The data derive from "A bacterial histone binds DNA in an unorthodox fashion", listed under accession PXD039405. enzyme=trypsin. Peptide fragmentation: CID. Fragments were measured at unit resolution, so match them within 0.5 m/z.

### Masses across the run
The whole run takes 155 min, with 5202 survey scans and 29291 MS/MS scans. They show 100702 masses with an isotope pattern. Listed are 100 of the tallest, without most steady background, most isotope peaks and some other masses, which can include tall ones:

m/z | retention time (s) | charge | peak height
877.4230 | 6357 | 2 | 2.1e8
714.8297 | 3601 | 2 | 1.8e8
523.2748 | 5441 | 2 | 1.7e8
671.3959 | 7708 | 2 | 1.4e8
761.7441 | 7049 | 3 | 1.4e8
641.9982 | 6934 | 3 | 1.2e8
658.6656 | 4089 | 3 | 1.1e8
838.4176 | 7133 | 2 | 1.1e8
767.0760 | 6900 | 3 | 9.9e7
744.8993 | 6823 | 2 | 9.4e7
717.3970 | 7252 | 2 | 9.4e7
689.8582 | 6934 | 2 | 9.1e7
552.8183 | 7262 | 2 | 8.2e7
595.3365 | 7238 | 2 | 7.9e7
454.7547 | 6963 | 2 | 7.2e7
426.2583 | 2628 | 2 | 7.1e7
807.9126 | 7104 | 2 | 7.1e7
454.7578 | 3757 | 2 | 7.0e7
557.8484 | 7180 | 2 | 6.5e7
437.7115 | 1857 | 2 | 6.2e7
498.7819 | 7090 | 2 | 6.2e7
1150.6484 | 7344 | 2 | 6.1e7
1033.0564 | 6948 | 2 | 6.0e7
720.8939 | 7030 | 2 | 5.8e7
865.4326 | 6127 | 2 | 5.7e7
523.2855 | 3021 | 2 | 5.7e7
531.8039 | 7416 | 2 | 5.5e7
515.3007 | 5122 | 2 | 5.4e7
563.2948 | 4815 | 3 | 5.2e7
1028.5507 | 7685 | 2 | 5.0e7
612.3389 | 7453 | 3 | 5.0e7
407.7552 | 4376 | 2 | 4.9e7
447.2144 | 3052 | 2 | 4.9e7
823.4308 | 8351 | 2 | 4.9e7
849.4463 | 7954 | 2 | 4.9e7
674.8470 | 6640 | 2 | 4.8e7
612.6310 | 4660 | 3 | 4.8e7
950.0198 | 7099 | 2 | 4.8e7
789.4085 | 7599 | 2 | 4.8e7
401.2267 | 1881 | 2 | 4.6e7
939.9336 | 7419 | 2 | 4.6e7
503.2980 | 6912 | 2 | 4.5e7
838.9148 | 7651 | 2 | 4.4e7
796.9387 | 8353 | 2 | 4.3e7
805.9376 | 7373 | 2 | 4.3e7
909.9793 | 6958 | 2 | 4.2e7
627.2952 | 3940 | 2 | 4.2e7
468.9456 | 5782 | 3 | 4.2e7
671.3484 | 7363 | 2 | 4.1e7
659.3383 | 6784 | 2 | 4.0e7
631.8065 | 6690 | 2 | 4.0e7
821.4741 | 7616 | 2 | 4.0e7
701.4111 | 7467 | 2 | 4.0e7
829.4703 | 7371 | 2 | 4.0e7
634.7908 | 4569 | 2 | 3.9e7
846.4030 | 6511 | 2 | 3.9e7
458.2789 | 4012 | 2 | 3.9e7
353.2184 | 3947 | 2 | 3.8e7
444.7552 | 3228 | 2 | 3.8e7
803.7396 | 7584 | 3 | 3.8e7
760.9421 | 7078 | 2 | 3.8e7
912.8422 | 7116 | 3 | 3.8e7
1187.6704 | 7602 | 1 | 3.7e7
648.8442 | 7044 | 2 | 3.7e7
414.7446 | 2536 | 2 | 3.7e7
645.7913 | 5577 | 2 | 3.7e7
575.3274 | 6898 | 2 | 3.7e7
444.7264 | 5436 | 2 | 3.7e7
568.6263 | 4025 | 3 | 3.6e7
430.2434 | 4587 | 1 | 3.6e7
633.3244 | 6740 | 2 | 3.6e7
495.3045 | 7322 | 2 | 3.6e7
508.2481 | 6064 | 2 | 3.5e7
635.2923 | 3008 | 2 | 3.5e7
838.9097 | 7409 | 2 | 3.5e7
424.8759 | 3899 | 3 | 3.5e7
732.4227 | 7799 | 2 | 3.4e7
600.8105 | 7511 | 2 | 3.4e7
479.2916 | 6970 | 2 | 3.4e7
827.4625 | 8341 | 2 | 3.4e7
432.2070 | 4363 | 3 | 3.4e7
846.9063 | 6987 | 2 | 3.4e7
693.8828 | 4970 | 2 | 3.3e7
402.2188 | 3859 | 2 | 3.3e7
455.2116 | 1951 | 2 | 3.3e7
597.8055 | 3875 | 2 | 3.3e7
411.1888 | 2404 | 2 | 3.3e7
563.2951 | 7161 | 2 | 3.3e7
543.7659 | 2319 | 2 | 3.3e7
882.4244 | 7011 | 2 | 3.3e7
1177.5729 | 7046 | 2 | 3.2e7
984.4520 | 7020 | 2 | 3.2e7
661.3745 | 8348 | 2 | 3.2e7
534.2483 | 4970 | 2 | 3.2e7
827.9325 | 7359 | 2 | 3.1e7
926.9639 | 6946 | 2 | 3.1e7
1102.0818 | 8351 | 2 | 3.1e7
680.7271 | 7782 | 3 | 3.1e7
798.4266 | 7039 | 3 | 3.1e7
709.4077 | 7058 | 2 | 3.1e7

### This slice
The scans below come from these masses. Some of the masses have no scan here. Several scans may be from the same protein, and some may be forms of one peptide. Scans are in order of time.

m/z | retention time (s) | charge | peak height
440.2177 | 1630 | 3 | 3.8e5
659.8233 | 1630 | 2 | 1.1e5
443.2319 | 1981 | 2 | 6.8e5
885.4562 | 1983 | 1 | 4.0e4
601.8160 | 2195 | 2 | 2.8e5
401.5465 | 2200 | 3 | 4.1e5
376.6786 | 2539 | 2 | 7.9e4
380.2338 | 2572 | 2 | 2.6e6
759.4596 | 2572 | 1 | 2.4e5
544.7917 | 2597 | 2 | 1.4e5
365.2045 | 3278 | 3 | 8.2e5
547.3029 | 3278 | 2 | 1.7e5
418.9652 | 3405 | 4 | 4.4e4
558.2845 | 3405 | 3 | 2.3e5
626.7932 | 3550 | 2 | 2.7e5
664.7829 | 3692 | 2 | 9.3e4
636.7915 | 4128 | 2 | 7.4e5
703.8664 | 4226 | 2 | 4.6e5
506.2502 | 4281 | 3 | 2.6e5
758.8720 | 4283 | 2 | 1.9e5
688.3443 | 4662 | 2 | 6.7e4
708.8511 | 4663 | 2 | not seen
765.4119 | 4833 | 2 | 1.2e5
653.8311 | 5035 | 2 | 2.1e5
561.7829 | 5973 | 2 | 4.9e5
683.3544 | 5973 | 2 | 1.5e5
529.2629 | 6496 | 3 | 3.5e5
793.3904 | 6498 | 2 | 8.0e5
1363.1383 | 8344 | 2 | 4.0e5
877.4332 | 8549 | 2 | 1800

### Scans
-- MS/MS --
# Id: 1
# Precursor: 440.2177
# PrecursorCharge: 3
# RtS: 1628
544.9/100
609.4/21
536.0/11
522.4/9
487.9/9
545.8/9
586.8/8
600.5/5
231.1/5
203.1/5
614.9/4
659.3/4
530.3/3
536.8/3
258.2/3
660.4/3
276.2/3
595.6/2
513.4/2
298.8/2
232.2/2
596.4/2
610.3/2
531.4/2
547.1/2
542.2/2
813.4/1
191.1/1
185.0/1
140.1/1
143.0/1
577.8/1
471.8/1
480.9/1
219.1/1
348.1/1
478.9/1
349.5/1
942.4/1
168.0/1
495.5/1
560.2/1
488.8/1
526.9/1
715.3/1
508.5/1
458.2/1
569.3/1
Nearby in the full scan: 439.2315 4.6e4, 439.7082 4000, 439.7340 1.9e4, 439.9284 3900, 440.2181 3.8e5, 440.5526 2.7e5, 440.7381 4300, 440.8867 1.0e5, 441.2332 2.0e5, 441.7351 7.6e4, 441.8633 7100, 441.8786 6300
Best hit: TENLYRHEEK
Reliability: 90%
Interpreted peaks:
276.2	y2+
487.9	y7++
544.9	y8++
609.4	y9++
231.1	b2+
522.4	b8++
586.8	b9++
258.2	y2-H2O+
536.0	y8-H2O++
600.5	y9-H2O++
513.4	b8-H2O++

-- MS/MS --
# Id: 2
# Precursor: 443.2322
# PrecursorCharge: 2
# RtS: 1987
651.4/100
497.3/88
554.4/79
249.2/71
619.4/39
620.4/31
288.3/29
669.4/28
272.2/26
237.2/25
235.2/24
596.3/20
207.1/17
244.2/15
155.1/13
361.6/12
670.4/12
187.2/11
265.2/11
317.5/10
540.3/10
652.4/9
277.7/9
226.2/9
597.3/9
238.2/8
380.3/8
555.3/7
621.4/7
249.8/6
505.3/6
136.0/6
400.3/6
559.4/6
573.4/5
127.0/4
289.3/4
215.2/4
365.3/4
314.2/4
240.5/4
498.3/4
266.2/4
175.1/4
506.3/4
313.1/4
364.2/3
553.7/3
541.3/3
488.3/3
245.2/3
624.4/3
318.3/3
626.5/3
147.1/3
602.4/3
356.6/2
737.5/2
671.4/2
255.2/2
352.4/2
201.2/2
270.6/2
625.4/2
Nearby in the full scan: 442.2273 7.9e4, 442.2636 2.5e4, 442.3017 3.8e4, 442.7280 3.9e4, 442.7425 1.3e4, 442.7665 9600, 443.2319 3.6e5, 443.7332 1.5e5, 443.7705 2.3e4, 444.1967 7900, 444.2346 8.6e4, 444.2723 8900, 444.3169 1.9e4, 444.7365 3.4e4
Best hit: YAPGPQPR
Reliability: 99%
Interpreted peaks:
175.1	y1+
272.2	y2+
400.3	y3+
497.3	y4+
249.2	y4++
554.4	y5+
277.7	y5++
651.4	y6+
235.2	b2+
255.2	y2-NH3+
314.2	b3-H2O+
596.3	b6-H2O+
207.1	a2+
498.3	y4+ M+1
555.3	y5+ M+1
652.4	y6+ M+1

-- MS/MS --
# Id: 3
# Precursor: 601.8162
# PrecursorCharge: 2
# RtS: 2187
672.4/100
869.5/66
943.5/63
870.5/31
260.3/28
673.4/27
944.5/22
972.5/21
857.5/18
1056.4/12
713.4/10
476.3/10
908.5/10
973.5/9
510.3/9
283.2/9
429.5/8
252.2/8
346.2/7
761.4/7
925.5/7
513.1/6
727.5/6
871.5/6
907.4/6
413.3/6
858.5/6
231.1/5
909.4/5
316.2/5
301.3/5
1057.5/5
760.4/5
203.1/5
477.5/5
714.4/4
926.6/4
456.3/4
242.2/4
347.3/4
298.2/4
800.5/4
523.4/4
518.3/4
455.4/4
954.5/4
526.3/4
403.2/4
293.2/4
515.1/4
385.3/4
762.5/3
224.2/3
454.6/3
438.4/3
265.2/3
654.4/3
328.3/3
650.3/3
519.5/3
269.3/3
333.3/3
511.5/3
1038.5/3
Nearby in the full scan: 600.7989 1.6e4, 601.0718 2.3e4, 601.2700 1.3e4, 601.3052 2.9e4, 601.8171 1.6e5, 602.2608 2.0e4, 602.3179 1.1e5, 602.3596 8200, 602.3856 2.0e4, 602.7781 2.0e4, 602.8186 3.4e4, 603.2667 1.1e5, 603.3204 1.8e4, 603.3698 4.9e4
Best hit: TEDGKPVTDLK
Reliability: 99%
Interpreted peaks:
260.3	y2+
476.3	y4+
672.4	y6+
800.5	y7+
857.5	y8+
429.5	y8++
972.5	y9+
231.1	b2+
346.2	b3+
403.2	b4+
727.5	b7+
943.5	b9+
1056.4	b10+
242.2	y2-H2O+
654.4	y6-H2O+
954.5	y9-H2O+
925.5	b9-H2O+
1038.5	b10-H2O+
203.1	a2+
673.4	y6+ M+1
858.5	y8+ M+1
944.5	b9+ M+1
973.5	y9+ M+1
1057.5	b10+ M+1

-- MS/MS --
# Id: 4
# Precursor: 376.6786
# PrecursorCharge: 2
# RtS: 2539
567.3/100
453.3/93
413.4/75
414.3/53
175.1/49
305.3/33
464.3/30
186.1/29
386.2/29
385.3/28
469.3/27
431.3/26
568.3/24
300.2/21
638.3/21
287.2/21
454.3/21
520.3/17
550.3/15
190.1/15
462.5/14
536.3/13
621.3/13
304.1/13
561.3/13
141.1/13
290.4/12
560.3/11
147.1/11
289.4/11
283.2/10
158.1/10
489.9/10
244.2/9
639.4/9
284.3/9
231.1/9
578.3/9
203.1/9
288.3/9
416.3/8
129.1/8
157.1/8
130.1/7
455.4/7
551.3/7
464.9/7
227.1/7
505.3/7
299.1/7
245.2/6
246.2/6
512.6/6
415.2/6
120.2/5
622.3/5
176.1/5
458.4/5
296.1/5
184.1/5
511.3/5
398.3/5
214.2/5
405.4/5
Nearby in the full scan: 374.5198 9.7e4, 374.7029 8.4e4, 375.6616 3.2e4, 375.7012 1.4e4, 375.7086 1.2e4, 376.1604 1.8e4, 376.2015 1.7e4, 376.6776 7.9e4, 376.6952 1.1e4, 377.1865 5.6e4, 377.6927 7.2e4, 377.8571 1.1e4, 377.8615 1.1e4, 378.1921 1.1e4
Best hit: GGANMFR
Reliability: 95%
Interpreted peaks:
175.1	y1+
453.3	y3+
567.3	y4+
638.3	y5+
186.1	b3+
300.2	b4+
431.3	b5+
578.3	b6+
157.1	y1-H2O+
621.3	y5-NH3+
283.2	b4-NH3+
560.3	b6-H2O+
561.3	b6-NH3+
158.1	a3+ or y1-NH3+
550.3	y4-NH3+ or a6+
120.2	imm F
454.3	y3+ M+1
568.3	y4+ M+1
622.3	y5-NH3+ M+1
639.4	y5+ M+1

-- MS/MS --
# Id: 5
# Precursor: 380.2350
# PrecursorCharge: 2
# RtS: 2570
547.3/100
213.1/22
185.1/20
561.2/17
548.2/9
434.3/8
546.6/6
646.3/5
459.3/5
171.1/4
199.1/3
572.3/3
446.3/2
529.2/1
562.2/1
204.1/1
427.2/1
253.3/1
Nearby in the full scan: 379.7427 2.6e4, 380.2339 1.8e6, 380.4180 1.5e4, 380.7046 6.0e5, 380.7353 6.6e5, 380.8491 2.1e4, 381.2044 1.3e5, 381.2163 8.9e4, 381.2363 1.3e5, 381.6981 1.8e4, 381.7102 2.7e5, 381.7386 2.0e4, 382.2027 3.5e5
Best hit: IVITEGK
Reliability: 99%
Interpreted peaks:
204.1	y2+
434.3	y4+
547.3	y5+
646.3	y6+
213.1	b2+
427.2	b4+
529.2	y5-H2O+
185.1	a2+
548.2	y5+ M+1

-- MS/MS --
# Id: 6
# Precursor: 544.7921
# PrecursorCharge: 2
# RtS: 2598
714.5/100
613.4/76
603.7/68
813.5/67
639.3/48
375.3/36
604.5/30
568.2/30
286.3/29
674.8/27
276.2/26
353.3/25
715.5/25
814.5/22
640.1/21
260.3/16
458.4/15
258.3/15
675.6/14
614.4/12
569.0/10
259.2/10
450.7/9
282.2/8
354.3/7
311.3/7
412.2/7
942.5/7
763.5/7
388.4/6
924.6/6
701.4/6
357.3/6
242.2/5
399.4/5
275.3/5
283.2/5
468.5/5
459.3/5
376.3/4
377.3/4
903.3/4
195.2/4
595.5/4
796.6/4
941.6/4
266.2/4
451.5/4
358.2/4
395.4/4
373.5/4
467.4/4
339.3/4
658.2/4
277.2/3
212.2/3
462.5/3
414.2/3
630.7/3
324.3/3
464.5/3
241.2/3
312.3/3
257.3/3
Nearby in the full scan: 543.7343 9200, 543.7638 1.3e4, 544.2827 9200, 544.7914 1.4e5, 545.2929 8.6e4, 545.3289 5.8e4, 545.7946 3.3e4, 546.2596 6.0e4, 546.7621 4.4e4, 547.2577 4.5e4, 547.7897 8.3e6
Best hit: M(ox)QVTPQIQK
Reliability: 99%
Interpreted peaks:
275.3	y2+
388.4	y3+
613.4	y5+
714.5	y6+
813.5	y7+
941.6	y8+
276.2	b2+
375.3	b3+
701.4	b6+
814.5	b7+
942.5	b8+
257.3	y2-H2O+
357.3	b3-H2O+
458.4	b4-H2O+
258.3	y2-NH3+ or b2-H2O+
376.3	b3+ M+1
614.4	y5+ M+1
715.5	y6+ M+1

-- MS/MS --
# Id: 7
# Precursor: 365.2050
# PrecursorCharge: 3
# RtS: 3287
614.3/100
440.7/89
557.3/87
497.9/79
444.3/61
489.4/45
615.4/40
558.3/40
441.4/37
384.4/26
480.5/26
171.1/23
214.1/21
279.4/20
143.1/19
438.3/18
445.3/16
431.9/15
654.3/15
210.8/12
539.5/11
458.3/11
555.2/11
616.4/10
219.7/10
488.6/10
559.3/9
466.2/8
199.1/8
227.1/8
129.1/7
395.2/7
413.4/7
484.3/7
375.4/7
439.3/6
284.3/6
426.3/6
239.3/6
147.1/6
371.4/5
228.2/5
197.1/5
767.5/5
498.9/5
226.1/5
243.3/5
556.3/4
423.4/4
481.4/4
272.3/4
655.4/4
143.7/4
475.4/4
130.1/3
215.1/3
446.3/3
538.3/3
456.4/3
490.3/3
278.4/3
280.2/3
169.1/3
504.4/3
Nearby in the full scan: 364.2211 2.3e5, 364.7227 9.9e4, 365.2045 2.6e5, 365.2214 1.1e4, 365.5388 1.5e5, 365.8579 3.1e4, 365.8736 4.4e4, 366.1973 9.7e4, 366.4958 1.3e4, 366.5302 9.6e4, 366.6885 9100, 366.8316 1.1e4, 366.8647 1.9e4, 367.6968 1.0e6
Best hit: VNLLDTPGHK
Reliability: 99%
Interpreted peaks:
147.1	y1+
284.3	y2+
171.1	y3++
438.3	y4+
219.7	y4++
539.5	y5+
654.3	y6+
767.5	y7+
384.4	y7++
440.7	y8++
497.9	y9++
214.1	b2+
555.2	b5+
431.9	y8-H2O++
197.1	b2-NH3+
439.3	y4+ M+1
556.3	b5+ M+1
655.4	y6+ M+1

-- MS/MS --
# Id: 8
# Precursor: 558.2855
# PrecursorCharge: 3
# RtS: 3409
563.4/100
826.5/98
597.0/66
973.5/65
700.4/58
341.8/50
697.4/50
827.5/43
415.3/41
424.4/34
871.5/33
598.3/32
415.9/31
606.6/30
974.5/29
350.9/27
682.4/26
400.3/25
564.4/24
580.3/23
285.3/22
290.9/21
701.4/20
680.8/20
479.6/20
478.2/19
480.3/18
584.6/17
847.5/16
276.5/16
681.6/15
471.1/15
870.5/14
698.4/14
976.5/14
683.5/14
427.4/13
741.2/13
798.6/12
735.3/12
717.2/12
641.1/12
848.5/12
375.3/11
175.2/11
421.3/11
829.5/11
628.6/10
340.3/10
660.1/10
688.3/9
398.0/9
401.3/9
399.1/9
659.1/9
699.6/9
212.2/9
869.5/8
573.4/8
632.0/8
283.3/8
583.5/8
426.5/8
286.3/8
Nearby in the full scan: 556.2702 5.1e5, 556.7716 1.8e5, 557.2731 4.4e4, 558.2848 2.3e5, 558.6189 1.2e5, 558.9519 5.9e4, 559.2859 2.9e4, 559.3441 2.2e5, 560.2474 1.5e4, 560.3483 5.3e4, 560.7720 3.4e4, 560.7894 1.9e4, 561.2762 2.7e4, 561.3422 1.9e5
Best hit: RENPTVEFHTSISR
Reliability: 99%
Interpreted peaks:
175.2	y1+
375.3	y3+
563.4	y5+
700.4	y6+
350.9	y6++
847.5	y7+
424.4	y7++
976.5	y8+
400.3	b3+
697.4	b6+
826.5	b7+
973.5	b8+
606.6	b10++
682.4	y6-H2O+
401.3	b3+ M+1
564.4	y5+ M+1
683.5	y6-H2O+ M+1
698.4	b6+ M+1
701.4	y6+ M+1
827.5	b7+ M+1
974.5	b8+ M+1

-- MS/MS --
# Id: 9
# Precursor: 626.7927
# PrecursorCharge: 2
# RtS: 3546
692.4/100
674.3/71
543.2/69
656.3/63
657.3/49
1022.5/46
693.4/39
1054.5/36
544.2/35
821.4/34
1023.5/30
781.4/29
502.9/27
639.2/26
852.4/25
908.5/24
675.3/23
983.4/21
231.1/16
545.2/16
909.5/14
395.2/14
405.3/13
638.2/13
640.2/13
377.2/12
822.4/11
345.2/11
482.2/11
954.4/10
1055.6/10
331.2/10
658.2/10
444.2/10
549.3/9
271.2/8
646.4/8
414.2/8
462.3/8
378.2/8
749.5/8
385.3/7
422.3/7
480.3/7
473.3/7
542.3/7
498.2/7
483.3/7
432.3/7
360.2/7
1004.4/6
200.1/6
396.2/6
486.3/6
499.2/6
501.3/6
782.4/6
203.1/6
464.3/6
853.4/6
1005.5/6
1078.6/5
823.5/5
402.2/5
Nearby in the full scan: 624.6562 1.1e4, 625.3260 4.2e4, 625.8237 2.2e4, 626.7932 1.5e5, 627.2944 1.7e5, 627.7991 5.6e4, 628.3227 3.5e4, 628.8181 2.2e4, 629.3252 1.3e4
Best hit: TENSEIPSGYR
Reliability: 99%
Interpreted peaks:
395.2	y3+
482.2	y4+
692.4	y6+
821.4	y7+
908.5	y8+
1022.5	y9+
231.1	b2+
345.2	b3+
432.3	b4+
674.3	b6+
1078.6	b10+
377.2	y3-H2O+
464.3	y4-H2O+
402.2	y7-H2O++
1004.4	y9-H2O+
502.9	y9-H2O++
414.2	b4-H2O+
543.2	b5-H2O+
656.3	b6-H2O+
203.1	a2+
646.4	a6+
675.3	b6+ M+1
693.4	y6+ M+1
822.4	y7+ M+1
909.5	y8+ M+1
1023.5	y9+ M+1

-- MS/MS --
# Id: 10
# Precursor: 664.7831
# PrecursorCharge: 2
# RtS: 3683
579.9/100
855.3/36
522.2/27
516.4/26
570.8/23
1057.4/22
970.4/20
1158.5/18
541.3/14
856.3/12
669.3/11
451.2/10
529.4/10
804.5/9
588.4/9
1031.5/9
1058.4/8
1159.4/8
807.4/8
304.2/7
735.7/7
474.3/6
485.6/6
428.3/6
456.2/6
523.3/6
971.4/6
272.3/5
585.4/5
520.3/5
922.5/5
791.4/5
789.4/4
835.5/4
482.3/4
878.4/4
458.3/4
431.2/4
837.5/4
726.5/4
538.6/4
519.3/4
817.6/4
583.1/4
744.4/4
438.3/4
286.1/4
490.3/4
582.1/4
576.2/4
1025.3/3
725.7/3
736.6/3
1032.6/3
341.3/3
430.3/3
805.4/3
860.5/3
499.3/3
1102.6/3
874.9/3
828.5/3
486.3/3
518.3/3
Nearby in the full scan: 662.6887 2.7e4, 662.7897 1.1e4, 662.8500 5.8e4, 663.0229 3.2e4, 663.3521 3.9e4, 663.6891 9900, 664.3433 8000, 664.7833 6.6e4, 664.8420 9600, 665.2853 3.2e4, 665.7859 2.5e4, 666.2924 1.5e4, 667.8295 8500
Best hit: AVTSDWM(ox)AM(ox)ER
Reliability: 99%
Interpreted peaks:
304.2	y2+
451.2	y3+
522.2	y4+
669.3	y5+
855.3	y6+
428.3	y6++
970.4	y7+
1057.4	y8+
529.4	y8++
1158.5	y9+
579.9	y9++
272.3	b3+
474.3	b5+
807.4	b7+
878.4	b8+
286.1	y2-H2O+
570.8	y9-H2O++
341.3	b4-H2O+
456.2	b5-H2O+
789.4	b7-H2O+
860.5	b8-H2O+
523.3	y4+ M+1
856.3	y6+ M+1
971.4	y7+ M+1
1058.4	y8+ M+1
1159.4	y9+ M+1

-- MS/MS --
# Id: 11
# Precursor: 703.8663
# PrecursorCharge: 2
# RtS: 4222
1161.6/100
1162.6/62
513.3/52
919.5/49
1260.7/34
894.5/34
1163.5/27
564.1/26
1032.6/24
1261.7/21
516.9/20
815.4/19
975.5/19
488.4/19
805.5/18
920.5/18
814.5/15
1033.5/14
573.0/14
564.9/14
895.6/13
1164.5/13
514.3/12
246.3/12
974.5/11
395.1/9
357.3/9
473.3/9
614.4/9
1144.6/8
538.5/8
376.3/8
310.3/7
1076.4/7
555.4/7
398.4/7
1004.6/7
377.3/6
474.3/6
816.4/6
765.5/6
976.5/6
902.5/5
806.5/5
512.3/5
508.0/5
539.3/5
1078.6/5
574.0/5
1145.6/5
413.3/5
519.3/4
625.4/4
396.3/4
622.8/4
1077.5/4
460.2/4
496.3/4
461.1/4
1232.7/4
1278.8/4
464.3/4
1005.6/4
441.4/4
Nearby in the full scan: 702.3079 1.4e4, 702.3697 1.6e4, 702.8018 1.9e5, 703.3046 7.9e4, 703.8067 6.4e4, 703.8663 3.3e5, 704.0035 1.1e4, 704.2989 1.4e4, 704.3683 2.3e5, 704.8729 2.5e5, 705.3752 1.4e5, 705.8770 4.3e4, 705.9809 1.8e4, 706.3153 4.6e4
Best hit: RLQDEYNLEVK
Reliability: 99%
Interpreted peaks:
246.3	y2+
488.4	y4+
765.5	y6+
894.5	y7+
398.4	b3+
513.3	b4+
805.5	b6+
919.5	b7+
1032.6	b8+
516.9	b8++
1161.6	b9+
1260.7	b10+
357.3	y3-H2O+
496.3	b4-NH3+
625.4	b5-NH3+
902.5	b7-NH3+
1144.6	b9-NH3+
614.4	a5+
1004.6	a8+
514.3	b4+ M+1
806.5	b6+ M+1
895.6	y7+ M+1
920.5	b7+ M+1
1033.5	b8+ M+1
1145.6	b9-NH3+ M+1
1162.6	b9+ M+1
1261.7	b10+ M+1

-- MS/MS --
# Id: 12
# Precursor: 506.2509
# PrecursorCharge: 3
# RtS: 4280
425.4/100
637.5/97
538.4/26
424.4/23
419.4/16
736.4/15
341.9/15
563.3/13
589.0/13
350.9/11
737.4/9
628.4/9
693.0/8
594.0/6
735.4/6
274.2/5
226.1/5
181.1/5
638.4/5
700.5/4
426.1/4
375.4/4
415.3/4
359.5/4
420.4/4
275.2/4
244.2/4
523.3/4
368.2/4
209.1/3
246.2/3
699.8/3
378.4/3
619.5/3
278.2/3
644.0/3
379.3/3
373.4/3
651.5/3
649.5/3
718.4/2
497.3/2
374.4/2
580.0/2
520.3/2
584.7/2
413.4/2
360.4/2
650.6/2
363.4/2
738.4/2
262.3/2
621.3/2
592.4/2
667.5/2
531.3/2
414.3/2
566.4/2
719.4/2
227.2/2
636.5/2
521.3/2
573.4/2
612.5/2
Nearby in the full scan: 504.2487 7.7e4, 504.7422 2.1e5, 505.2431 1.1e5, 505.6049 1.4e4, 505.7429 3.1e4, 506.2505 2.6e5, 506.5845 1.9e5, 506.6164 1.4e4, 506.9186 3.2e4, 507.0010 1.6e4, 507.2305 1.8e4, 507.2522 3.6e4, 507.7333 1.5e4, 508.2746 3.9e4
Compared with scan 8, this peptide measures about 156.10 Da lighter. The peaks in common include that scan's y3+, y5+, y6+ and y6++.
Best hit: ENPTVEFHTSISR
Reliability: 99%
Interpreted peaks:
262.3	y2+
375.4	y3+
563.3	y5+
700.5	y6+
350.9	y6++
538.4	y9++
589.0	y10++
637.5	y11++
425.4	y11+++
341.9	y6-H2O++
424.4	y7++ or b4-H2O+
628.4	b11++ or y11-H2O++

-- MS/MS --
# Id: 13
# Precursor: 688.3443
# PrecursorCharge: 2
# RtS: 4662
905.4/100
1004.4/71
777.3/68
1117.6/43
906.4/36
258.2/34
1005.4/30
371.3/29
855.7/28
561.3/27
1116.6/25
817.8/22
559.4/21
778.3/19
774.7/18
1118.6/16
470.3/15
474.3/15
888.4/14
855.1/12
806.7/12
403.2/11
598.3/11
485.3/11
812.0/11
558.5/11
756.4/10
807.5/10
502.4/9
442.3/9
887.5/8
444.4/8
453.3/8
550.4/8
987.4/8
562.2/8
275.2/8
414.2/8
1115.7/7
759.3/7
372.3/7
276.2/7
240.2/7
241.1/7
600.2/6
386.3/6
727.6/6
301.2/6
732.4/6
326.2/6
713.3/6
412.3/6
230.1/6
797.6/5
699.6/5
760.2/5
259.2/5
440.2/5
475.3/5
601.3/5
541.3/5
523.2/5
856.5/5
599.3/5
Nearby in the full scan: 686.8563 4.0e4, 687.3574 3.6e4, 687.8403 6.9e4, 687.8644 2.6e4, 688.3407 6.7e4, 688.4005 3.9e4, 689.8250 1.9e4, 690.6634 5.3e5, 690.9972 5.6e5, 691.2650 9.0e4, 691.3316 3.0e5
Best hit: WAIVQDTSANNR selected as M+1
Reliability: 99%
Interpreted peaks:
403.2	y3+
474.3	y4+
561.3	y5+
777.3	y7+
905.4	y8+
1004.4	y9+
1117.6	y10+
559.4	y10++
258.2	b2+
371.3	b3+
470.3	b4+
598.3	b5+
713.3	b6+
386.3	y3-NH3+
759.3	y7-H2O+
887.5	y8-H2O+
888.4	y8-NH3+
444.4	y8-H2O++
987.4	y9-NH3+
240.2	b2-H2O+
230.1	a2+
442.3	a4+
453.3	y8++ or b4-NH3+
372.3	b3+ M+1
475.3	y4+ M+1
562.2	y5+ M+1
599.3	b5+ M+1
778.3	y7+ M+1
906.4	y8+ M+1
1005.4	y9+ M+1
1118.6	y10+ M+1

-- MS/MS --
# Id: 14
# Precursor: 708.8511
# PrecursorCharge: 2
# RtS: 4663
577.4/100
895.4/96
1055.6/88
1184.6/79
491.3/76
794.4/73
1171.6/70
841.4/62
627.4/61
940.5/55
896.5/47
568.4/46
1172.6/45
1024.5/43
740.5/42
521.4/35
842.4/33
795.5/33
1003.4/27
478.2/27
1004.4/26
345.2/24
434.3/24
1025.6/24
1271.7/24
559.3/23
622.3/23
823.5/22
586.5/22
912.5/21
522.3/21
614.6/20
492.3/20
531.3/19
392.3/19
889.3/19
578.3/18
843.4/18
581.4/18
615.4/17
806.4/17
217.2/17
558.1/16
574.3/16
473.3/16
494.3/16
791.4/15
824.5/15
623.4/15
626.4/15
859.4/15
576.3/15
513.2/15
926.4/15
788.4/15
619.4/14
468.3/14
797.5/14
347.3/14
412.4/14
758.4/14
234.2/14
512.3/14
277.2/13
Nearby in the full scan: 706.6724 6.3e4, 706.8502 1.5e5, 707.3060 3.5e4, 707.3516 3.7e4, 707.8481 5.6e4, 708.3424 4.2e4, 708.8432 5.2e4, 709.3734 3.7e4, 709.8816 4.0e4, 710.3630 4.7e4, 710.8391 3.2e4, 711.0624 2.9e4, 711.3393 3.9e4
Best hit: MIFETTTTGSATR selected as M+1
Reliability: 99%
Interpreted peaks:
347.3	y3+
434.3	y4+
491.3	y5+
794.4	y8+
895.4	y9+
1024.5	y10+
1171.6	y11+
586.5	y11++
392.3	b3+
521.4	b4+
622.3	b5+
473.3	y5-H2O+
574.3	y6-H2O+
806.4	b7-H2O+
217.2	a2+
492.3	y5+ M+1
795.5	y8+ M+1
896.5	y9+ M+1
1025.6	y10+ M+1
1172.6	y11+ M+1

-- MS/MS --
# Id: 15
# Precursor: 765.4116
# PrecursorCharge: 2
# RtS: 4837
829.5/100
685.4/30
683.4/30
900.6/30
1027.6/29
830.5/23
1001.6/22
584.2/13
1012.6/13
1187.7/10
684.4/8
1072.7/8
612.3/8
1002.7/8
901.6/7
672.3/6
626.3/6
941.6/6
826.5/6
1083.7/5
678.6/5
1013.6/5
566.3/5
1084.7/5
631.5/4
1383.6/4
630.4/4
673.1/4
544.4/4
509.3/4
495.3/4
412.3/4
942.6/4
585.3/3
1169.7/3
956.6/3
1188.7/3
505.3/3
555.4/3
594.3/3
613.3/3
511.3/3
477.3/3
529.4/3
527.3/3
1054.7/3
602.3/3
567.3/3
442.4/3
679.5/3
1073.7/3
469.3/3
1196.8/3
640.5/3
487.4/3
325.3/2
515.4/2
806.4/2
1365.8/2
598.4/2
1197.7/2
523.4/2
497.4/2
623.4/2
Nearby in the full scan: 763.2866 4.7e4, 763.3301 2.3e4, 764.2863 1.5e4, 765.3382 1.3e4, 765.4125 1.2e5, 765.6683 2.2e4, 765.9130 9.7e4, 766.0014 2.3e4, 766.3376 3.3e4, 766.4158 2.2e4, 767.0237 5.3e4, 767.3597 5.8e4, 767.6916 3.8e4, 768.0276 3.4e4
Best hit: GVSVDATAPTSGQVLK
Reliability: 99%
Interpreted peaks:
487.4	y4+
544.4	y5+
631.5	y6+
829.5	y8+
900.6	y9+
1001.6	y10+
1072.7	y11+
1187.7	y12+
529.4	b6+
630.4	b7+
469.3	y4-H2O+
1054.7	y11-H2O+
1169.7	y12-H2O+
325.3	b4-H2O+
511.3	b6-H2O+
612.3	b7-H2O+
683.4	b8-H2O+
1365.8	b15-H2O+
602.3	a7+
613.3	b7-H2O+ M+1
684.4	b8-H2O+ M+1
830.5	y8+ M+1
901.6	y9+ M+1
1002.7	y10+ M+1
1073.7	y11+ M+1
1188.7	y12+ M+1

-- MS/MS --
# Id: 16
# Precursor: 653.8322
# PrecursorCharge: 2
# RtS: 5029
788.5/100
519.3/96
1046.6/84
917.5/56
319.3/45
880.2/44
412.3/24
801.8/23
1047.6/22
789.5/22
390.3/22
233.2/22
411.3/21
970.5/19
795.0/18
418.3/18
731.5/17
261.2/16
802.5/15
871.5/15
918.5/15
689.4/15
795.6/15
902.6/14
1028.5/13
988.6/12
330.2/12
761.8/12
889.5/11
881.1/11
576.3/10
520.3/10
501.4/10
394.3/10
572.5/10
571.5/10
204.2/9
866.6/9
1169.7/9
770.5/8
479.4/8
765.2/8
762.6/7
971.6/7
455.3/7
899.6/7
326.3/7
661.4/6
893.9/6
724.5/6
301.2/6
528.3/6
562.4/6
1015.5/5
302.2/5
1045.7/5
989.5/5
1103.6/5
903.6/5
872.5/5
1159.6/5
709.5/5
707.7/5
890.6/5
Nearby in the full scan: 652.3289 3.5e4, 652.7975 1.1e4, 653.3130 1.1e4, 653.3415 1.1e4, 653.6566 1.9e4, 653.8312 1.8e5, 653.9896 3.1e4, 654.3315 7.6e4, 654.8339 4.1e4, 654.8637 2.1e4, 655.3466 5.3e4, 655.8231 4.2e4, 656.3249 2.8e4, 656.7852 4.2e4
Best hit: M(ox)IEEGLVTVN(deam)GK
Reliability: 99%
Interpreted peaks:
204.2	y2+
319.3	y3+
418.3	y4+
731.5	y7+
788.5	y8+
917.5	y9+
1046.6	y10+
1159.6	y11+
261.2	b2+
390.3	b3+
576.3	b5+
689.4	b6+
889.5	b8+
988.6	b9+
1103.6	b10+
301.2	y3-H2O+
899.6	y9-H2O+
1028.5	y10-H2O+
571.5	y11-H2O++
871.5	b8-H2O+
970.5	b9-H2O+
233.2	a2+
661.4	a6+
501.4	y5-H2O+ or b4-H2O+
519.3	b4+ or y5+
770.5	b7-H2O+ or y8-H2O+
789.5	y8+ M+1
872.5	b8-H2O+ M+1
890.6	b8+ M+1
918.5	y9+ M+1
989.5	b9+ M+1
1047.6	y10+ M+1

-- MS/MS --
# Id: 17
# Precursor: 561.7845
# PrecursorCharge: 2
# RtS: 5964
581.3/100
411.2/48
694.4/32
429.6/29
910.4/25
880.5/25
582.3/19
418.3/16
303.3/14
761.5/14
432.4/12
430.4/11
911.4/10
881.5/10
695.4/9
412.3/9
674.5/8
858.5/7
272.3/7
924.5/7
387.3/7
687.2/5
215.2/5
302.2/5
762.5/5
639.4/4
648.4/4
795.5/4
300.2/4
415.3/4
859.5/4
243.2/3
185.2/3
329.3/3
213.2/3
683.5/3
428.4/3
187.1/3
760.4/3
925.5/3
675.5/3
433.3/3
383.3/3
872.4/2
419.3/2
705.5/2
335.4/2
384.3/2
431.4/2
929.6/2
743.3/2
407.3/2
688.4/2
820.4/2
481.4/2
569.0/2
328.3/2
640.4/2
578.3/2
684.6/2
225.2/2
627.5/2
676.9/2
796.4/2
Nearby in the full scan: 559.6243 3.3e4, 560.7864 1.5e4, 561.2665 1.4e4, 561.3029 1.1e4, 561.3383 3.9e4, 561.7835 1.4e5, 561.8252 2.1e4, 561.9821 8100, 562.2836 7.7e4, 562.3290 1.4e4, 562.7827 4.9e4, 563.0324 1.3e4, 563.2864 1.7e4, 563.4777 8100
Best hit: EIWIYDQR
Reliability: 98%
Interpreted peaks:
303.3	y2+
418.3	y3+
581.3	y4+
694.4	y5+
880.5	y6+
243.2	b2+
705.5	b5+
820.4	b6+
225.2	b2-H2O+
411.2	b3-H2O+
215.2	a2+
412.3	b3-H2O+ M+1
419.3	y3+ M+1
582.3	y4+ M+1
695.4	y5+ M+1
881.5	y6+ M+1

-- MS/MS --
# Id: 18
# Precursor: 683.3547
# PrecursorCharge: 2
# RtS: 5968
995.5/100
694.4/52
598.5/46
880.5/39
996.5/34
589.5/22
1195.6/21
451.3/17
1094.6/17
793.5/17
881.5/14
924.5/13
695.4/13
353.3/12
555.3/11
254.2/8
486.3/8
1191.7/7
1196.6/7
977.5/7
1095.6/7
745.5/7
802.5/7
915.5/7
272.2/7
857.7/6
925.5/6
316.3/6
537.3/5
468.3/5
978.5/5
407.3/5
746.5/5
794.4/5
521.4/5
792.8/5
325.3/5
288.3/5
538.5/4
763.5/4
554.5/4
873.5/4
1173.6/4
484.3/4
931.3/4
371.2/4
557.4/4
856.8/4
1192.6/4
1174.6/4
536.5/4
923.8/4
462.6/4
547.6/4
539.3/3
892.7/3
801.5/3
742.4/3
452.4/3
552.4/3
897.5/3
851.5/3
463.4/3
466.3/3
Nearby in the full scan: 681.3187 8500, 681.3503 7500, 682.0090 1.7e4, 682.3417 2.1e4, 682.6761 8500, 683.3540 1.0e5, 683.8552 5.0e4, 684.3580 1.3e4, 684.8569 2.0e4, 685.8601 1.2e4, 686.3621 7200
Best hit: AVTVDSVNEYIR
Reliability: 99%
Interpreted peaks:
288.3	y2+
451.3	y3+
694.4	y5+
793.5	y6+
880.5	y7+
995.5	y8+
1094.6	y9+
1195.6	y10+
598.5	y10++
272.2	b3+
371.2	b4+
486.3	b5+
915.5	b9+
1191.7	b11+
977.5	y8-H2O+
589.5	y10-H2O++
254.2	b3-H2O+
353.3	b4-H2O+
468.3	b5-H2O+
555.3	b6-H2O+
897.5	b9-H2O+
1173.6	b11-H2O+
452.4	y3+ M+1
695.4	y5+ M+1
794.4	y6+ M+1
881.5	y7+ M+1
996.5	y8+ M+1
1095.6	y9+ M+1
1192.6	b11+ M+1
1196.6	y10+ M+1

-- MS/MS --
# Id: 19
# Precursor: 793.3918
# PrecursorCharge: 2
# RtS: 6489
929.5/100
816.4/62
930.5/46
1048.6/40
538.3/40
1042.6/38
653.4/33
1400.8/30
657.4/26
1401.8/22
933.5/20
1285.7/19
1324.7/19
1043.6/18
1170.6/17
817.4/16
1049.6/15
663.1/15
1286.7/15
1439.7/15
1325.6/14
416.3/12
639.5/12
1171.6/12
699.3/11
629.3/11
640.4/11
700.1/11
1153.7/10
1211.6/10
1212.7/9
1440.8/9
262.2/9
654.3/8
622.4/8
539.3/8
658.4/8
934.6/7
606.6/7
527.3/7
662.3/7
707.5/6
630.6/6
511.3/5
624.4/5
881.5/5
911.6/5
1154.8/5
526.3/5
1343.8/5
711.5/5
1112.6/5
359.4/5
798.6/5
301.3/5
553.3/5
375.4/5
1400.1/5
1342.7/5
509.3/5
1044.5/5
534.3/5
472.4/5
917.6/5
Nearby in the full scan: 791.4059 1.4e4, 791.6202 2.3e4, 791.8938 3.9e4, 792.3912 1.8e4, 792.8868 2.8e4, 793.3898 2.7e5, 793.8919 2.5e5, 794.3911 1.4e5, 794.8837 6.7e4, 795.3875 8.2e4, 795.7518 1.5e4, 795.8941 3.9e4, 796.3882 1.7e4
Best hit: GKDDQILYDYLDK
Reliability: 99%
Interpreted peaks:
262.2	y2+
375.4	y3+
538.3	y4+
653.4	y5+
816.4	y6+
929.5	y7+
1042.6	y8+
1170.6	y9+
1285.7	y10+
1400.8	y11+
301.3	b3+
416.3	b4+
657.4	b6+
933.5	b8+
1048.6	b9+
1211.6	b10+
1324.7	b11+
663.1	b11++
1439.7	b12+
911.6	y7-H2O+
526.3	b5-H2O+
527.3	b5-NH3+
629.3	a6+
539.3	y4+ M+1
654.3	y5+ M+1
658.4	b6+ M+1
817.4	y6+ M+1
930.5	y7+ M+1
934.6	b8+ M+1
1043.6	y8+ M+1
1049.6	b9+ M+1
1171.6	y9+ M+1
1212.7	b10+ M+1
1286.7	y10+ M+1
1325.6	b11+ M+1
1401.8	y11+ M+1
1440.8	b12+ M+1

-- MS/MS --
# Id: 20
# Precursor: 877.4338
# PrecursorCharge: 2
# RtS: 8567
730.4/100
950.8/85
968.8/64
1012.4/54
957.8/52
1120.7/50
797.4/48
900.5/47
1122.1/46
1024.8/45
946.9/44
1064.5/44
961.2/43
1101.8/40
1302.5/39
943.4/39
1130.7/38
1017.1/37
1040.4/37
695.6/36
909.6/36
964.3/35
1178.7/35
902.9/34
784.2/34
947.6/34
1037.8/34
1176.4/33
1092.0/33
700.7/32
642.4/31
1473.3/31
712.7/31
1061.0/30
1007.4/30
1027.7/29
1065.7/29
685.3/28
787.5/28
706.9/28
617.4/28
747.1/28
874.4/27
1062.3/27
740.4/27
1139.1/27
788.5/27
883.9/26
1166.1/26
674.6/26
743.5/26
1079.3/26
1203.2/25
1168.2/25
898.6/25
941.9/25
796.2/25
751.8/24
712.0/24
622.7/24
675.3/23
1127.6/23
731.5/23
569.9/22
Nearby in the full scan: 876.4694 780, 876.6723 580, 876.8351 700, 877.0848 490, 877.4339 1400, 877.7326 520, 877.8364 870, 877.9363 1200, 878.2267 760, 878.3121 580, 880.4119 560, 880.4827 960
Best hit: unassigned

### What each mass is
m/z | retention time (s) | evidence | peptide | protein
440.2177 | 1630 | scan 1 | TENLYRHEEK | hsdM
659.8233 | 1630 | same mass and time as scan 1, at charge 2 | TENLYRHEEK | hsdM
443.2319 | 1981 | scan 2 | YAPGPQPR | prfC
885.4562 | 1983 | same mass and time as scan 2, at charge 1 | YAPGPQPR | prfC
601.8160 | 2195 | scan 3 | TEDGKPVTDLK | prfC
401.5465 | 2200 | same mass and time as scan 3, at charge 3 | TEDGKPVTDLK | prfC
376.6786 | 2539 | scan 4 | GGANMFR | prfC
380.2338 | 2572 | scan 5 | IVITEGK | Pseudouridylate synthase (A0A1Z3N574)
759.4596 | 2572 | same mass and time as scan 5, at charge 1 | IVITEGK | Pseudouridylate synthase (A0A1Z3N574)
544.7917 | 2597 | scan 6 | M(ox)QVTPQIQK | prfC
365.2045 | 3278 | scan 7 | VNLLDTPGHK | prfC
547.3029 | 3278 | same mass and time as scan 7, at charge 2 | VNLLDTPGHK | prfC
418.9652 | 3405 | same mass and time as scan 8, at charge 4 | RENPTVEFHTSISR | prfC
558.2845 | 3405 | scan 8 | RENPTVEFHTSISR | prfC
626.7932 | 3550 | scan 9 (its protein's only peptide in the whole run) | TENSEIPSGYR | Uncharacterized protein (Q6MHN5) (rests on one peptide)
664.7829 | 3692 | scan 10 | AVTSDWM(ox)AM(ox)ER | prfC
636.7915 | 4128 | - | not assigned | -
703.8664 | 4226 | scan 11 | RLQDEYNLEVK | prfC
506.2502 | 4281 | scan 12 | ENPTVEFHTSISR | prfC
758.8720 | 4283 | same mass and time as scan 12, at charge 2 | ENPTVEFHTSISR | prfC
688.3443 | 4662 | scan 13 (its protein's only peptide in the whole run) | WAIVQDTSANNR selected as M+1 | Peptidase S74 domain-containing protein (Q6MLC4) (rests on one peptide)
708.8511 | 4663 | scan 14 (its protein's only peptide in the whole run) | MIFETTTTGSATR selected as M+1 | Peptidase S74 domain-containing protein (Q6MLC4) (rests on one peptide)
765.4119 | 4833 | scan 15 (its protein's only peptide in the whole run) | GVSVDATAPTSGQVLK | Peptidase S74 domain-containing protein (Q6MLC4) (rests on one peptide)
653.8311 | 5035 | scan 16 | M(ox)IEEGLVTVN(deam)GK | Pseudouridylate synthase (A0A1Z3N574)
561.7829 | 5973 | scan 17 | EIWIYDQR | prfC
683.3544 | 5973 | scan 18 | AVTVDSVNEYIR | pepR
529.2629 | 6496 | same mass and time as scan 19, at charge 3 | GKDDQILYDYLDK | prfC
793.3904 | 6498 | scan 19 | GKDDQILYDYLDK | prfC
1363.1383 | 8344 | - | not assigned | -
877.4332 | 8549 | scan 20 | not assigned | -

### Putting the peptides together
- Scans 2, 3, 4, 6, 7, 8, 10, 11, 12, 17 and 19: 11 peptides of Peptide chain release factor 3 (prfC, Q6ML87). These scans cover residues 1-9, 55-65, 85-94, 190-197, 212-224, 278-285, 458-468, 482-499 and 520-533 of its 535 residues.
- Scans 5 and 16: 2 peptides of Pseudouridylate synthase (B9G79_03090, A0A1Z3N574). These scans cover residues 30-41 and 194-200 of its 294 residues.
- Scans 13, 14 and 15: 3 peptides of Peptidase S74 domain-containing protein (Bd2088, Q6MLC4). These scans cover residues 374-389, 831-843 and 898-909 of its 1258 residues.